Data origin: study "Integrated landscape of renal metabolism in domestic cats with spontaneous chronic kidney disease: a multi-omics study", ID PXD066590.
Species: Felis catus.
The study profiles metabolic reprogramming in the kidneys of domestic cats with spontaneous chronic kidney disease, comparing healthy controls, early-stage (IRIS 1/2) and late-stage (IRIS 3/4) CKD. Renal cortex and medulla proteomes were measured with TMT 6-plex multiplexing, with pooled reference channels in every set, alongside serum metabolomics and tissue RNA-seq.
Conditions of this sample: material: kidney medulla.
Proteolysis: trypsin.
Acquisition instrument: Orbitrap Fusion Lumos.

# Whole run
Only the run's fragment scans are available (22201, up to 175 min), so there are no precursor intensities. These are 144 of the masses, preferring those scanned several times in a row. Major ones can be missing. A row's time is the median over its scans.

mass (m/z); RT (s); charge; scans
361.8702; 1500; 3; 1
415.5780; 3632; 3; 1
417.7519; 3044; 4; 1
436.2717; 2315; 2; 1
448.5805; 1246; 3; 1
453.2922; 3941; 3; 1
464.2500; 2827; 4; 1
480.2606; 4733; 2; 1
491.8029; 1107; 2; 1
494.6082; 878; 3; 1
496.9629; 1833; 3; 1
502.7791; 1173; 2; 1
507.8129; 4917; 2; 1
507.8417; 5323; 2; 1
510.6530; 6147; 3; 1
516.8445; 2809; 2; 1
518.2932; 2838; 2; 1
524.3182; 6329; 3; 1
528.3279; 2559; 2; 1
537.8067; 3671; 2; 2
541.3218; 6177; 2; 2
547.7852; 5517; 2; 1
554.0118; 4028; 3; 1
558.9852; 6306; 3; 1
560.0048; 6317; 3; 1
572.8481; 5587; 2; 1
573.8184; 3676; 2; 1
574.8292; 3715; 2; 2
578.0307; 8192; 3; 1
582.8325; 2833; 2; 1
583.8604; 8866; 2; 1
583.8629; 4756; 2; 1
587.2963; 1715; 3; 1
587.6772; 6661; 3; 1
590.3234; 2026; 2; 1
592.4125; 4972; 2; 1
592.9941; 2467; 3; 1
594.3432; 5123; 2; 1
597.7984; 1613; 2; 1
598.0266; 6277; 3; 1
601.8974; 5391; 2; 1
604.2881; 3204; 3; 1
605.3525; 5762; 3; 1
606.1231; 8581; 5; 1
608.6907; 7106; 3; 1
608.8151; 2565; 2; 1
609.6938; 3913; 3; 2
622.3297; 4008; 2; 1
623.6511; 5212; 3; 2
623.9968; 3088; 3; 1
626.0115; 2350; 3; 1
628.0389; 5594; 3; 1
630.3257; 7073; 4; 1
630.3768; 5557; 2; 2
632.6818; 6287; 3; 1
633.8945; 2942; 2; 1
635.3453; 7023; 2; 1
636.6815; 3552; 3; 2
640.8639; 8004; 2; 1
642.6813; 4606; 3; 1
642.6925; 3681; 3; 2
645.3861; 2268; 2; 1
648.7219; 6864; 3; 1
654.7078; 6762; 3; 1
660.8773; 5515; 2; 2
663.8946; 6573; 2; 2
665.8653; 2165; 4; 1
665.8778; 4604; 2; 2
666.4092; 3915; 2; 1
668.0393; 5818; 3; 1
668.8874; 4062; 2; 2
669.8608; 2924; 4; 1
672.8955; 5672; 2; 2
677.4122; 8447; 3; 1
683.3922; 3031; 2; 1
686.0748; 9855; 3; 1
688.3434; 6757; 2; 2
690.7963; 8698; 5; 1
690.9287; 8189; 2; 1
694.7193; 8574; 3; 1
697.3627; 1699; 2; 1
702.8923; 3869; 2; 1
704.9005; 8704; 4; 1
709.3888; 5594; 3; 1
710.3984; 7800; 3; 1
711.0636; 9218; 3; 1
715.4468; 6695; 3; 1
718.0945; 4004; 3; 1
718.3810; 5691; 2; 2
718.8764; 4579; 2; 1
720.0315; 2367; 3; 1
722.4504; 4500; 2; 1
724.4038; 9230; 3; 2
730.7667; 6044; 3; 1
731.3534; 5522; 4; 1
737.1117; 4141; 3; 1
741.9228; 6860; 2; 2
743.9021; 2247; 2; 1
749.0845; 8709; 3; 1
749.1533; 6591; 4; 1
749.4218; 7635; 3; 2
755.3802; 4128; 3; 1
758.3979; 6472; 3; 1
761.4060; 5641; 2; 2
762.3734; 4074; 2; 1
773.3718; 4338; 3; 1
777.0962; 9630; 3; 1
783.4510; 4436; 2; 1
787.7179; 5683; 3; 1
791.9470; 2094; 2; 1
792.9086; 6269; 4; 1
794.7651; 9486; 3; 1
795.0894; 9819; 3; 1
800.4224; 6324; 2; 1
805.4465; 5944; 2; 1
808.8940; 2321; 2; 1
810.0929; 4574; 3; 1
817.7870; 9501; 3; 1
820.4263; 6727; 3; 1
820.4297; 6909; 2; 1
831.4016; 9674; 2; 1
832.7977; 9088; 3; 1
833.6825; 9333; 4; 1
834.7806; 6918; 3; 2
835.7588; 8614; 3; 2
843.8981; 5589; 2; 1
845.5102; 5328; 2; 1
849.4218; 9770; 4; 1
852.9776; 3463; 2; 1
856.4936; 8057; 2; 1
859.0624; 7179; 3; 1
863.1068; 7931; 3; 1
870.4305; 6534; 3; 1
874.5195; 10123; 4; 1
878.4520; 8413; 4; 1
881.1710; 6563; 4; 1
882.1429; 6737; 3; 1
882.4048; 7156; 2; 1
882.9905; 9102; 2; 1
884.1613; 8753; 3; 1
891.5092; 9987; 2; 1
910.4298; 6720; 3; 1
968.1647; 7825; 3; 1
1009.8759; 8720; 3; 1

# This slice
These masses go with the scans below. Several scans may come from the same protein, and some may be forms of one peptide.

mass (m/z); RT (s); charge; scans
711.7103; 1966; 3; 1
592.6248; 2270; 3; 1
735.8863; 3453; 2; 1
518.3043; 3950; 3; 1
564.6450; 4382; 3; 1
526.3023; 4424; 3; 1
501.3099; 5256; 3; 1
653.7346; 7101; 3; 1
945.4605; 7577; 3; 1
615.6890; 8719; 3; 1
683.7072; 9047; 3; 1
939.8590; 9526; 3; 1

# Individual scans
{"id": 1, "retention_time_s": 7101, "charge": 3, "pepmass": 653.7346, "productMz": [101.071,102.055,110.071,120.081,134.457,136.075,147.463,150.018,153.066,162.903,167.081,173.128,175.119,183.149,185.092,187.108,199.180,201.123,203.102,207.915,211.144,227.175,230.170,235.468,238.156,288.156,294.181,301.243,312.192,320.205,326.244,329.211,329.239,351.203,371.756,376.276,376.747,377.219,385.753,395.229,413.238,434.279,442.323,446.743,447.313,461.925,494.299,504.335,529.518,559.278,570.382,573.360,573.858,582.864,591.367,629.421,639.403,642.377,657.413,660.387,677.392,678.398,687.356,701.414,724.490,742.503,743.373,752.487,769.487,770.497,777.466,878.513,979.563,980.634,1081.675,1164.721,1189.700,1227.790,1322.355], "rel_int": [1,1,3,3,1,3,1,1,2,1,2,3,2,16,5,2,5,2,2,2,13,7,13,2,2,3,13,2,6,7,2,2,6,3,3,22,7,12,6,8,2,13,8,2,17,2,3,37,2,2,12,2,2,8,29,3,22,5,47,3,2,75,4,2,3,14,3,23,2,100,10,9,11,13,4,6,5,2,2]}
Annotation: immonium Q 101.07, internal SI-CO 173.13, internal IP-CO 183.15, internal TT-H2O 185.09, internal VS 187.11, internal SI 201.12, internal TT 203.10, internal IP 211.14, tag ion 230.17, internal TVS 288.16, internal PIT-H2O 294.18, a1 301.24, internal PIT 312.19, b1 329.24, y1 376.28, internal PITT 413.24, b2 442.32, y2 447.31, y3 504.34, b3 570.38, y4-H2O 573.36, y4 591.37, a4 629.42, b4-H2O 639.40, b4 657.41, y5-H2O 660.39, y5 678.40, a5 742.50, b5-H2O 752.49, b5 770.50, y6 777.47, y7 878.51, y8 979.56, b7 980.63, b8 1081.68, b9-H2O 1164.72, y10 1189.70
Candidate sequences: {"[TMT6plex]-VIQSIPITTVSSGAK[TMT6plex]": "99%"}

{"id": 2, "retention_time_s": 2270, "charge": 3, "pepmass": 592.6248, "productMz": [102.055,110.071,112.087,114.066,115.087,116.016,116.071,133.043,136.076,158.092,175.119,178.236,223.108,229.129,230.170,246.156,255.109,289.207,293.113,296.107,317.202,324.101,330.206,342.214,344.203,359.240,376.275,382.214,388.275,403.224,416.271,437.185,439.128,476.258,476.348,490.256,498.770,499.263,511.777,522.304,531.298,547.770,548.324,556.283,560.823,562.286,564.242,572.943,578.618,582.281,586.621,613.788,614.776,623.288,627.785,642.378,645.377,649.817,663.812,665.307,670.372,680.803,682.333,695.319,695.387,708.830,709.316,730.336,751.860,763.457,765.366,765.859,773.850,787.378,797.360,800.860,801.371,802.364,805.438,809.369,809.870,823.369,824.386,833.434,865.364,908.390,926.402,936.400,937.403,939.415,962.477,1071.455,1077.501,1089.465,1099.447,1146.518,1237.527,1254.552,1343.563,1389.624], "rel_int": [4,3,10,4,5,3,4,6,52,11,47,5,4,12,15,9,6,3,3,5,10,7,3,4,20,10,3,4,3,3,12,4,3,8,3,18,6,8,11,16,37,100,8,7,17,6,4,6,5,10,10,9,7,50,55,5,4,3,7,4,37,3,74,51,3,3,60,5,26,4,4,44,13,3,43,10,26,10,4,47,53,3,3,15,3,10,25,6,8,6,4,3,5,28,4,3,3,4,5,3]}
Annotation: immonium E 102.06, immonium R-NH3 112.09, immonium C(cam) 133.04, immonium Y 136.08, y1-NH3 158.09, y1 175.12, y2-NH3 229.13, tag ion 230.17, y2 246.16, a1 289.21, internal YE 293.11, internal C[Carbamidomethyl]Y-CO 296.11, b1 317.20, internal C[Carbamidomethyl]Y 324.10, y3-NH3 342.21, b4++ 344.20, y3 359.24, a2 388.28, b2 416.27, internal C[Carbamidomethyl]YL 437.19, internal DC[Carbamidomethyl]Y 439.13, b6++ 490.26, y4 522.30, b3 531.30, b7++ 547.77, internal DRYE 564.24, p-H2O+++ 586.62, y9-NH3++ 614.78, y9++ 623.29, b8++ 627.79, y5-NH3 665.31, b4-NH3 670.37, y10++ 680.80, y5 682.33, b9++ 709.32, y11++ 730.34, b10++ 765.86, y6 797.36, b11++ 801.37, b5-NH3 833.43, y7-H2O 908.39, y7 926.40, b6-NH3 962.48, y8-H2O 1071.46, b7-NH3 1077.50, y8 1089.47, b8-NH3 1237.53, b8 1254.55, y10-NH3 1343.56
Candidate sequences: {"[TMT6plex]-SVDRYEDC[Carbamidomethyl]YLAR": "99%"}

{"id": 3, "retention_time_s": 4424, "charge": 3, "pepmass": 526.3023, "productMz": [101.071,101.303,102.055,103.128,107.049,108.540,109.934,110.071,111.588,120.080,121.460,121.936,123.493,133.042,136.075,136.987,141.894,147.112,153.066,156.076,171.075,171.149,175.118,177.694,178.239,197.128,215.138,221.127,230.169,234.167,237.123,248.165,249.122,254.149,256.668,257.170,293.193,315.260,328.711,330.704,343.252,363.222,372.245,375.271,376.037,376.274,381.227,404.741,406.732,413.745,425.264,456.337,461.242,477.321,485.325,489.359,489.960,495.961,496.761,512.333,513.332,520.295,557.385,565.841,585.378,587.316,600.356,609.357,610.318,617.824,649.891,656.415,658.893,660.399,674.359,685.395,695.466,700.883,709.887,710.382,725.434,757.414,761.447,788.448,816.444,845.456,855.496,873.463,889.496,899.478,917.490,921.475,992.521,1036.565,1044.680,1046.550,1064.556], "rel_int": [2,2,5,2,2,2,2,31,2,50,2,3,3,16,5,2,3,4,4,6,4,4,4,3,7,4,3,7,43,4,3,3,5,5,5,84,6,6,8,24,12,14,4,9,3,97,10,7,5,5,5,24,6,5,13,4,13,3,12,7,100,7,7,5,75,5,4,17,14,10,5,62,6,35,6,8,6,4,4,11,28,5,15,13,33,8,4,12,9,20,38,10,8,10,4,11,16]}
Annotation: immonium E 102.06, immonium H 110.07, immonium F 120.08, immonium C(cam) 133.04, internal TF-CO 221.13, tag ion 230.17, internal TF 249.12, y2++ 257.17, a1 315.26, y3++ 330.70, b1 343.25, y1 376.27, y4++ 381.23, b2 456.34, y5++ 461.24, y6++ 496.76, y2 513.33, p-H2O+++ 520.30, a3 557.39, b3 585.38, y8++ 617.82, b4 656.42, y3 660.40, y4 761.45, a5 788.45, b5 816.44, a6 889.50, b6-H2O 899.48, b6 917.49, y5 921.48, y6 992.52, a7 1036.57, b7-H2O 1046.55, b7 1064.56
Candidate sequences: {"[TMT6plex]-LLEAC[Carbamidomethyl]TFHK[TMT6plex]": "99%"}

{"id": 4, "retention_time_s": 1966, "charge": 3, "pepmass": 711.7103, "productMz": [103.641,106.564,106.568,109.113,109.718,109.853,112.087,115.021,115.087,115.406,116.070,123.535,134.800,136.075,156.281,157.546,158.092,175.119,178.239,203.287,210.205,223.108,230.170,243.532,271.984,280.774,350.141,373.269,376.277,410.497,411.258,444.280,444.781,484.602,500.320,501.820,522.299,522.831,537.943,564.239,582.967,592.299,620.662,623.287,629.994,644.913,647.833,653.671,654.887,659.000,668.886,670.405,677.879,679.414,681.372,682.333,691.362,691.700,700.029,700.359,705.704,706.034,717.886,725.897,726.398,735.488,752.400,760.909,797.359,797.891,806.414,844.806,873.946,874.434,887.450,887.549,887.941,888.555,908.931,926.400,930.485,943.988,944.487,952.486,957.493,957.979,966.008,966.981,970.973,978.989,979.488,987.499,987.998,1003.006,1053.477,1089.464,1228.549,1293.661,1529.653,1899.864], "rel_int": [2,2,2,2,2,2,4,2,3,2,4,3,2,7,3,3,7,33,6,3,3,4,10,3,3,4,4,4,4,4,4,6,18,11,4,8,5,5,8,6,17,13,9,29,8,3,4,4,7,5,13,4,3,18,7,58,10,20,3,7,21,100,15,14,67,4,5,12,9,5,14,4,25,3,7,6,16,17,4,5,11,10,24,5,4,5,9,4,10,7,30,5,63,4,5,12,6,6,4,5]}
Against scan 2, the neutral mass is about 357.26 Da heavier. Shared peaks include that scan's y1, y4, y5, y6, y7, y8 and y9++. Shifted by that mass, divided by the ion's charge: that scan's b3 to 888.56 (b4 here), b4++ to 522.83 (b5++ here), b6++ to 668.89 (b7++ here), b7++ to 726.40 (b8++ here), b8++ to 806.41 (b9++ here).
Annotation: immonium R-NH3 112.09, immonium Y 136.08, y1-NH3 158.09, y1 175.12, tag ion 230.17, b4++ 444.78, y4 522.30, b5++ 522.83, internal DRYE 564.24, y9++ 623.29, b7++ 668.89, y5 682.33, p-H2O+++ 705.70, p-NH3+++ 706.03, b8-NH3++ 717.89, b8++ 726.40, y6 797.36, b9++ 806.41, b10++ 887.94, b4 888.56, y7 926.40, b11++ 944.49, y8 1089.46, y9-NH3 1228.55
Candidate sequences: {"[TMT6plex]-K[TMT6plex]SVDRYEDC[Carbamidomethyl]YLAR": "99%"}

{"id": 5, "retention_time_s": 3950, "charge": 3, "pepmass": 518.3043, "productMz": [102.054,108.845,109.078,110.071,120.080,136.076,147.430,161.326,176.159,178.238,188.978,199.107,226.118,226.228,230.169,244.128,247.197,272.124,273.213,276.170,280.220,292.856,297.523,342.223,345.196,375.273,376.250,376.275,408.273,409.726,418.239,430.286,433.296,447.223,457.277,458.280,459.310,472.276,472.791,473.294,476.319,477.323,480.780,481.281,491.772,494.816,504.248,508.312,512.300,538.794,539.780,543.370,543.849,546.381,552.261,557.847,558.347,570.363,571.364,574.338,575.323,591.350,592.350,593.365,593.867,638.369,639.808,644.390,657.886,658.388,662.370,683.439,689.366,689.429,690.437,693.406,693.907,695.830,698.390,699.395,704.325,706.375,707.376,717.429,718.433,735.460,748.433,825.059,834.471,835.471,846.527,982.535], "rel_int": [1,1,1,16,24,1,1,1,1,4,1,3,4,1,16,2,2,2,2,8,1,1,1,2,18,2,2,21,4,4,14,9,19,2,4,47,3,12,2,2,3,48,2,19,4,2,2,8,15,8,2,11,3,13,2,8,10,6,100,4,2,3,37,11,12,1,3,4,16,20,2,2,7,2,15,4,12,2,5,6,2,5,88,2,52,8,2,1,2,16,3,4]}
Annotation: immonium F 120.08, tag ion 230.17, y1 376.28, y2-H2O 459.31, b6-H2O++ 472.28, y2 477.32, b6++ 481.28, p-H2O+++ 512.30, b7++ 538.79, y3-H2O 574.34, y3-NH3 575.32, y3 592.35, y4-H2O 689.37, y4 707.38, b5 846.53
Candidate sequences: {"DLLFK[TMT6plex]DDTK[TMT6plex]": "95%"}

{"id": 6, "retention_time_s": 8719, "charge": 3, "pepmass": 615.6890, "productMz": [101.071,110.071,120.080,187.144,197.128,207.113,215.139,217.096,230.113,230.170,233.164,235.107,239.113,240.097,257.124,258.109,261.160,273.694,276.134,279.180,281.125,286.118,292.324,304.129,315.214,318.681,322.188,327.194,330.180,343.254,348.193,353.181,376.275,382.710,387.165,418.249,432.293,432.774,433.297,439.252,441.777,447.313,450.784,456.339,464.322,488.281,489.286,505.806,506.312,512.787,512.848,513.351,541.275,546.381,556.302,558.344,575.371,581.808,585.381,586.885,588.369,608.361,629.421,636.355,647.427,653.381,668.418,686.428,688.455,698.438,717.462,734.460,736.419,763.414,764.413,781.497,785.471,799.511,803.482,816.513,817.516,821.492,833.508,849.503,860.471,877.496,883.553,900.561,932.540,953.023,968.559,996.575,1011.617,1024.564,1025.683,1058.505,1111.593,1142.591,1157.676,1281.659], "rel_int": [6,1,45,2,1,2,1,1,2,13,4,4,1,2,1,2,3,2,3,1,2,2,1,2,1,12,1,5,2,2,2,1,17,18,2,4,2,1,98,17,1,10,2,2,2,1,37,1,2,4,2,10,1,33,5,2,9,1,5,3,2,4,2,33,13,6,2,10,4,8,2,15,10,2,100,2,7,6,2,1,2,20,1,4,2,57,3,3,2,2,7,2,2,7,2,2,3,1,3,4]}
Annotation: immonium Q 101.07, immonium F 120.08, internal TL-CO 187.14, internal TL-H2O 197.13, internal FS-CO 207.11, internal TL 215.14, internal FS-H2O 217.10, tag ion 230.17, internal LF-CO 233.16, internal FS 235.11, internal LF 261.16, y3++ 273.69, internal FQ 276.13, y4-H2O++ 315.21, internal LFS-H2O 330.18, internal LFS 348.19, y1 376.28, b2 418.25, y2 433.30, b3 489.29, y3 546.38, a4 608.36, y4-H2O 629.42, b4 636.36, y4 647.43, y5 734.46, a5 736.42, b5 764.41, y6-H2O 803.48, y6 821.49, a6 849.50, b6-NH3 860.47, b6 877.50, y7 968.56, a7 996.58, b7 1024.56, b8 1111.59, b10-H2O 1281.66
Candidate sequences: {"[TMT6plex]-STAFQLFSSTLGK[TMT6plex]": "99%"}

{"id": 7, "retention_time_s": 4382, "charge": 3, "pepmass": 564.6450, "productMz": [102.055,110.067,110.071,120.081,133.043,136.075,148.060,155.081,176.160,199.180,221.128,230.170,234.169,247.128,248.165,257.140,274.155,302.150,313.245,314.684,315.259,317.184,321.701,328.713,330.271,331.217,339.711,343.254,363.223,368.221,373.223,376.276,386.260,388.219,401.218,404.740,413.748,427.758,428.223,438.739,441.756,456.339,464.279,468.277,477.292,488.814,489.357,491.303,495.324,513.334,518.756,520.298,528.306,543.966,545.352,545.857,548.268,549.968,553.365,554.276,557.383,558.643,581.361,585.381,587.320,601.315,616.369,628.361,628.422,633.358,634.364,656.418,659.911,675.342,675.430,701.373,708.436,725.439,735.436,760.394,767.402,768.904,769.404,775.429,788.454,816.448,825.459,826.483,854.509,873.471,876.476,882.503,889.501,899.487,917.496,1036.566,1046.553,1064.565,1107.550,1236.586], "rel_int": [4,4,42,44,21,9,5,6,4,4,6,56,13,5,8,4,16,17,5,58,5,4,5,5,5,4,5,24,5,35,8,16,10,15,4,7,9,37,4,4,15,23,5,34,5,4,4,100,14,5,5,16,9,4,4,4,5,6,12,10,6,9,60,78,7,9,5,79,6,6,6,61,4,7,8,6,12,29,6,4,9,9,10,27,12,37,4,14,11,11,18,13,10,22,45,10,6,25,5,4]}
Compared with scan 3, this peptide measures about 115.03 Da heavier. Recurring here: scan 3's b1, b2, b3, b4, b5, b6 and b7. Shifted by that mass, divided by the ion's charge: that scan's y1 to 491.30 (y2 here), y2 to 628.36 (y3 here), y2++ to 314.68 (y3++ here), y3 to 775.43 (y4 here), y3++ to 388.22 (y4++ here).
Annotation: immonium E 102.06, immonium H 110.07, immonium F 120.08, immonium C(cam) 133.04, tag ion 230.17, y3++ 314.68, a1 315.26, b1 343.25, y4++ 388.22, y5++ 438.74, b2 456.34, y2 491.30, internal HK[TMT6plex] 495.32, y6++ 518.76, y7++ 554.28, a3 557.38, p-H2O+++ 558.64, b3 585.38, b8++ 601.32, y3 628.36, a4 628.42, b4 656.42, y9++ 675.34, y4 775.43, a5 788.45, b5 816.45, y5 876.48, a6 889.50, b6-H2O 899.49, b6 917.50, a7 1036.57, b7-H2O 1046.55, b7 1064.57, y7 1107.55, y8 1236.59
Candidate sequences: {"[TMT6plex]-LLEAC[Carbamidomethyl]TFHK[TMT6plex]D": "99%"}

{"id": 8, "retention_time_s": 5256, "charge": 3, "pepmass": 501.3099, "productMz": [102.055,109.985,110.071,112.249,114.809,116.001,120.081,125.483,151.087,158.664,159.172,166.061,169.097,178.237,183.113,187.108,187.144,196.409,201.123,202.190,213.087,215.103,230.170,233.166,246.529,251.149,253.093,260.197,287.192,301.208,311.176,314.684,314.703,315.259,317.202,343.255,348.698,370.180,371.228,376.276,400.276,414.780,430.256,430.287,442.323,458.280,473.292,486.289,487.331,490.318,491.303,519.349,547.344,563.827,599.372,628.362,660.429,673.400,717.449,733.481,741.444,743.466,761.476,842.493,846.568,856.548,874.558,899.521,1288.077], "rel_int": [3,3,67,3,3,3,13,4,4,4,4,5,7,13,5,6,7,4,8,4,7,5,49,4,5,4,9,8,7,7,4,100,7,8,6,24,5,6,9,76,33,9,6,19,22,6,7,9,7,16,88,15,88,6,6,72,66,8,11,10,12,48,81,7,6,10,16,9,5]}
Annotation: immonium H 110.07, immonium F 120.08, tag ion 230.17, internal IH 251.15, internal HD 253.09, b1 287.19, y3++ 314.68, y4++ 371.23, y1 376.28, b2 400.28, y2-H2O 473.29, y2 491.30, a3 519.35, b3 547.34, b8++ 563.83, y3 628.36, b4 660.43, a5 733.48, y4 741.44, b5-H2O 743.47, b5 761.48, y5 842.49, a6 846.57, b6-H2O 856.55, b6 874.56
Candidate sequences: {"[TMT6plex]-GLFITIHDK[TMT6plex]": "99%"}

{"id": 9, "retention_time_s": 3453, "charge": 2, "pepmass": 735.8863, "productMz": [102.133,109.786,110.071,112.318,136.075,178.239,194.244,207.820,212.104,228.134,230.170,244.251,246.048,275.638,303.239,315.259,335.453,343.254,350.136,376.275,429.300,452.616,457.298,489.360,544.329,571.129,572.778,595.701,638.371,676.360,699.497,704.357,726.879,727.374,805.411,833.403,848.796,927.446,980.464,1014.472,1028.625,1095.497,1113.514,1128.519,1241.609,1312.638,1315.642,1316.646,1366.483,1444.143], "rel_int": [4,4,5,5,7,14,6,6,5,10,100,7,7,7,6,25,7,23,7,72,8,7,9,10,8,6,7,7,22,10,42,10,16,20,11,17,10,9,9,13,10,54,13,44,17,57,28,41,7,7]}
Annotation: tag ion 230.17, a1 315.26, b1 343.25, y1 376.28, a2 429.30, b2 457.30, b3 544.33, y3 638.37, a4 676.36, b4 704.36, p-H2O++ 726.88, p-NH3++ 727.37, a5 805.41, b5 833.40, y5 927.45, b6 980.46, y6 1014.47, b7 1095.50, y7 1128.52
Candidate sequences: {"[TMT6plex]-INSC[Carbamidomethyl]EFDK[TMT6plex]": "99%"}

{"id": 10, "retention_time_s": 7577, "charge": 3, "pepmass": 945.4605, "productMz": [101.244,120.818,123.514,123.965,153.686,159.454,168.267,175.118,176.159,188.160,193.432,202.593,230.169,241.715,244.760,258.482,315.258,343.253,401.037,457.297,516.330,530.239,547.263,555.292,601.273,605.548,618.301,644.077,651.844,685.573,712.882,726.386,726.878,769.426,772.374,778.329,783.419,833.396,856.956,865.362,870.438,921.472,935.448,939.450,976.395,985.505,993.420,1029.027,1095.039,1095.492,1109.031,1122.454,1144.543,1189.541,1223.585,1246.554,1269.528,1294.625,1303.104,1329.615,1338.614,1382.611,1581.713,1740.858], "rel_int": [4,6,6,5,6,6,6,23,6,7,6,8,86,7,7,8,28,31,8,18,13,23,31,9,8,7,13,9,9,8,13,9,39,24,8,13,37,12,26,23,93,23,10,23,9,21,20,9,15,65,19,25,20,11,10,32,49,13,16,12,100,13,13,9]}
Relative to scan 9, this peptide measures about 1363.60 Da heavier. Shared peaks include scan 9's b1, b2, b5 and b7.
Annotation: y1 175.12, tag ion 230.17, a1 315.26, b1 343.25, b2 457.30, a3 516.33, y5-NH3 530.24, y5 547.26, y6-NH3 601.27, y6 618.30, b8++ 726.88, y7 778.33, b9++ 783.42, b5 833.40, b10++ 856.96, y8 865.36, y13++ 870.44, b11++ 921.47, p-H2O+++ 939.45, y9-NH3 976.40, b12++ 985.51, y9 993.42, b13++ 1029.03, b7 1095.49, b14++ 1109.03, y10 1122.45, b15++ 1144.54, y18++ 1189.54, y19++ 1246.55, y11 1269.53, y12 1382.61
Candidate sequences: {"[TMT6plex]-INSC[Carbamidomethyl]EFDK[TMT6plex]IFEQSC[Carbamidomethyl]APGSMR": "99%"}

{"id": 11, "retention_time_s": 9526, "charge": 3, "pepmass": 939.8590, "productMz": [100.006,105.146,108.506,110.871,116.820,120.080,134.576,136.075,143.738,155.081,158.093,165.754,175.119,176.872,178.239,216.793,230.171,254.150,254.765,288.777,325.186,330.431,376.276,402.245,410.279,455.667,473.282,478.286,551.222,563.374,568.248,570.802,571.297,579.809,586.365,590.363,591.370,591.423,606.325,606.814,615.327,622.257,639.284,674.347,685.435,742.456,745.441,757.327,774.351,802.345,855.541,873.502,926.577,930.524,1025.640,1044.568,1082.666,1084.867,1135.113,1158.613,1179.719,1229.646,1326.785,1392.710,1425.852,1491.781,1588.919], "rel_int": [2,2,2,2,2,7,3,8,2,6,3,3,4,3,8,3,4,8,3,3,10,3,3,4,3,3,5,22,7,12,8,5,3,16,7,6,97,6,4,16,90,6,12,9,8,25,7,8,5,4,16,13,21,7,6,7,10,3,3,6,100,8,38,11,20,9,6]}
Annotation: immonium F 120.08, immonium Y 136.08, internal PG 155.08, y1-NH3 158.09, y1 175.12, tag ion 230.17, internal PGV 254.15, internal PGVA 325.19, y4 402.25, y5 473.28, b2 478.29, a3 563.37, internal PGQGNN 568.25, y6 586.37, y13++ 590.36, b3 591.37, y7 685.44, y8 742.46, b5 745.44, y9 855.54, b6 873.50, y10 926.58, b7 930.52, y11 1025.64, b8 1044.57, y12 1082.67, b9 1158.61, y13 1179.72, b10 1229.65, y14 1326.79, b11 1392.71, y15 1425.85, b12 1491.78, y16 1588.92
Candidate sequences: {"[TMT6plex]-TFIPGQGNNAYVFPGVALGVIAGGIR": "99%"}

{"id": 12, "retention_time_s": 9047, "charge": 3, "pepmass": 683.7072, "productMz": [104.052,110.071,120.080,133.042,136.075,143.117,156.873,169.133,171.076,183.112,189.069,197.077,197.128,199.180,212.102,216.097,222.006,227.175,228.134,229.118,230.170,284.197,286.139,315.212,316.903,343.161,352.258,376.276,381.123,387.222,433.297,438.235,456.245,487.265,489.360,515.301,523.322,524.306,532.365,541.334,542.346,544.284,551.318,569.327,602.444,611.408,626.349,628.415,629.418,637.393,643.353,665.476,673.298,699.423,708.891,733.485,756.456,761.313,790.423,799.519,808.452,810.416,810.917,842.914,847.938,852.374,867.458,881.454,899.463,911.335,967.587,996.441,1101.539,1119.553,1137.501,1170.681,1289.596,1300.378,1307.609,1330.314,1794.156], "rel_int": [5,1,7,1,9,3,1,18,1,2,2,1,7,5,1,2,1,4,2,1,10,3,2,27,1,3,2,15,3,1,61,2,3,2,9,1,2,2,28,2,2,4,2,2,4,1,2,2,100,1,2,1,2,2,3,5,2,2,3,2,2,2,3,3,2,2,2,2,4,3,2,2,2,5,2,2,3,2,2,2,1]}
Annotation: immonium M 104.05, immonium C(cam) 133.04, immonium Y 136.08, internal PV-CO 169.13, internal GM 189.07, internal PV 197.13, a2 199.18, b2 227.18, internal GLG 228.13, internal DL 229.12, tag ion 230.17, b3 284.20, internal LGD 286.14, y4++ 315.21, internal GLGD 343.16, y1 376.28, internal GC[Carbamidomethyl]Y 381.12, y2 433.30, y3 532.37, a6 541.33, b6-H2O 551.32, b6 569.33, y4-H2O 611.41, y4 629.42, y6 799.52, b9-H2O 881.45, b9 899.46, b11-H2O 1101.54, b11 1119.55, b13-H2O 1289.60, b13 1307.61
Candidate sequences: {"ILGLGDLGC[Carbamidomethyl]YGMGIPVGK[TMT6plex]": "99%"}

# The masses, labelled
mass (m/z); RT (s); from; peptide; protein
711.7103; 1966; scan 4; [TMT6plex]-K[TMT6plex]SVDRYEDC[Carbamidomethyl]YLAR; Serotransferrin (A0ABI7XZV6)
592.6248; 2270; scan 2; [TMT6plex]-SVDRYEDC[Carbamidomethyl]YLAR; Serotransferrin (A0ABI7XZV6)
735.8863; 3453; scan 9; [TMT6plex]-INSC[Carbamidomethyl]EFDK[TMT6plex]; Serotransferrin (A0ABI7XZV6)
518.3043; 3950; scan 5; DLLFK[TMT6plex]DDTK[TMT6plex]; Serotransferrin (A0ABI7XZV6)
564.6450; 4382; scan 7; [TMT6plex]-LLEAC[Carbamidomethyl]TFHK[TMT6plex]D; Serotransferrin (A0ABI7XZV6)
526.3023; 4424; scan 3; [TMT6plex]-LLEAC[Carbamidomethyl]TFHK[TMT6plex]; Serotransferrin (A0ABI7XZV6)
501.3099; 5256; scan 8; [TMT6plex]-GLFITIHDK[TMT6plex]; ME3
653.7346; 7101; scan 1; [TMT6plex]-VIQSIPITTVSSGAK[TMT6plex]; AIMP1
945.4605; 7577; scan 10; [TMT6plex]-INSC[Carbamidomethyl]EFDK[TMT6plex]IFEQSC[Carbamidomethyl]APGSMR; Serotransferrin (A0ABI7XZV6)
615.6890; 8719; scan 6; [TMT6plex]-STAFQLFSSTLGK[TMT6plex]; Serotransferrin (A0ABI7XZV6)
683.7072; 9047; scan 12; ILGLGDLGC[Carbamidomethyl]YGMGIPVGK[TMT6plex]; ME3
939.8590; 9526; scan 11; [TMT6plex]-TFIPGQGNNAYVFPGVALGVIAGGIR; ME3

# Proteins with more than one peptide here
- Scans 2, 3, 4, 5, 6, 7, 9 and 10: 8 peptides of Serotransferrin (TF, A0ABI7XZV6). These scans cover residues 257-269, 303-315, 497-516, 657-665 and 699-708 of its 708 residues.
- Scans 8, 11 and 12: 3 peptides of Malic enzyme (ME3, A0ABI7YKI8). These scans cover residues 255-263, 289-306 and 579-604 of its 702 residues.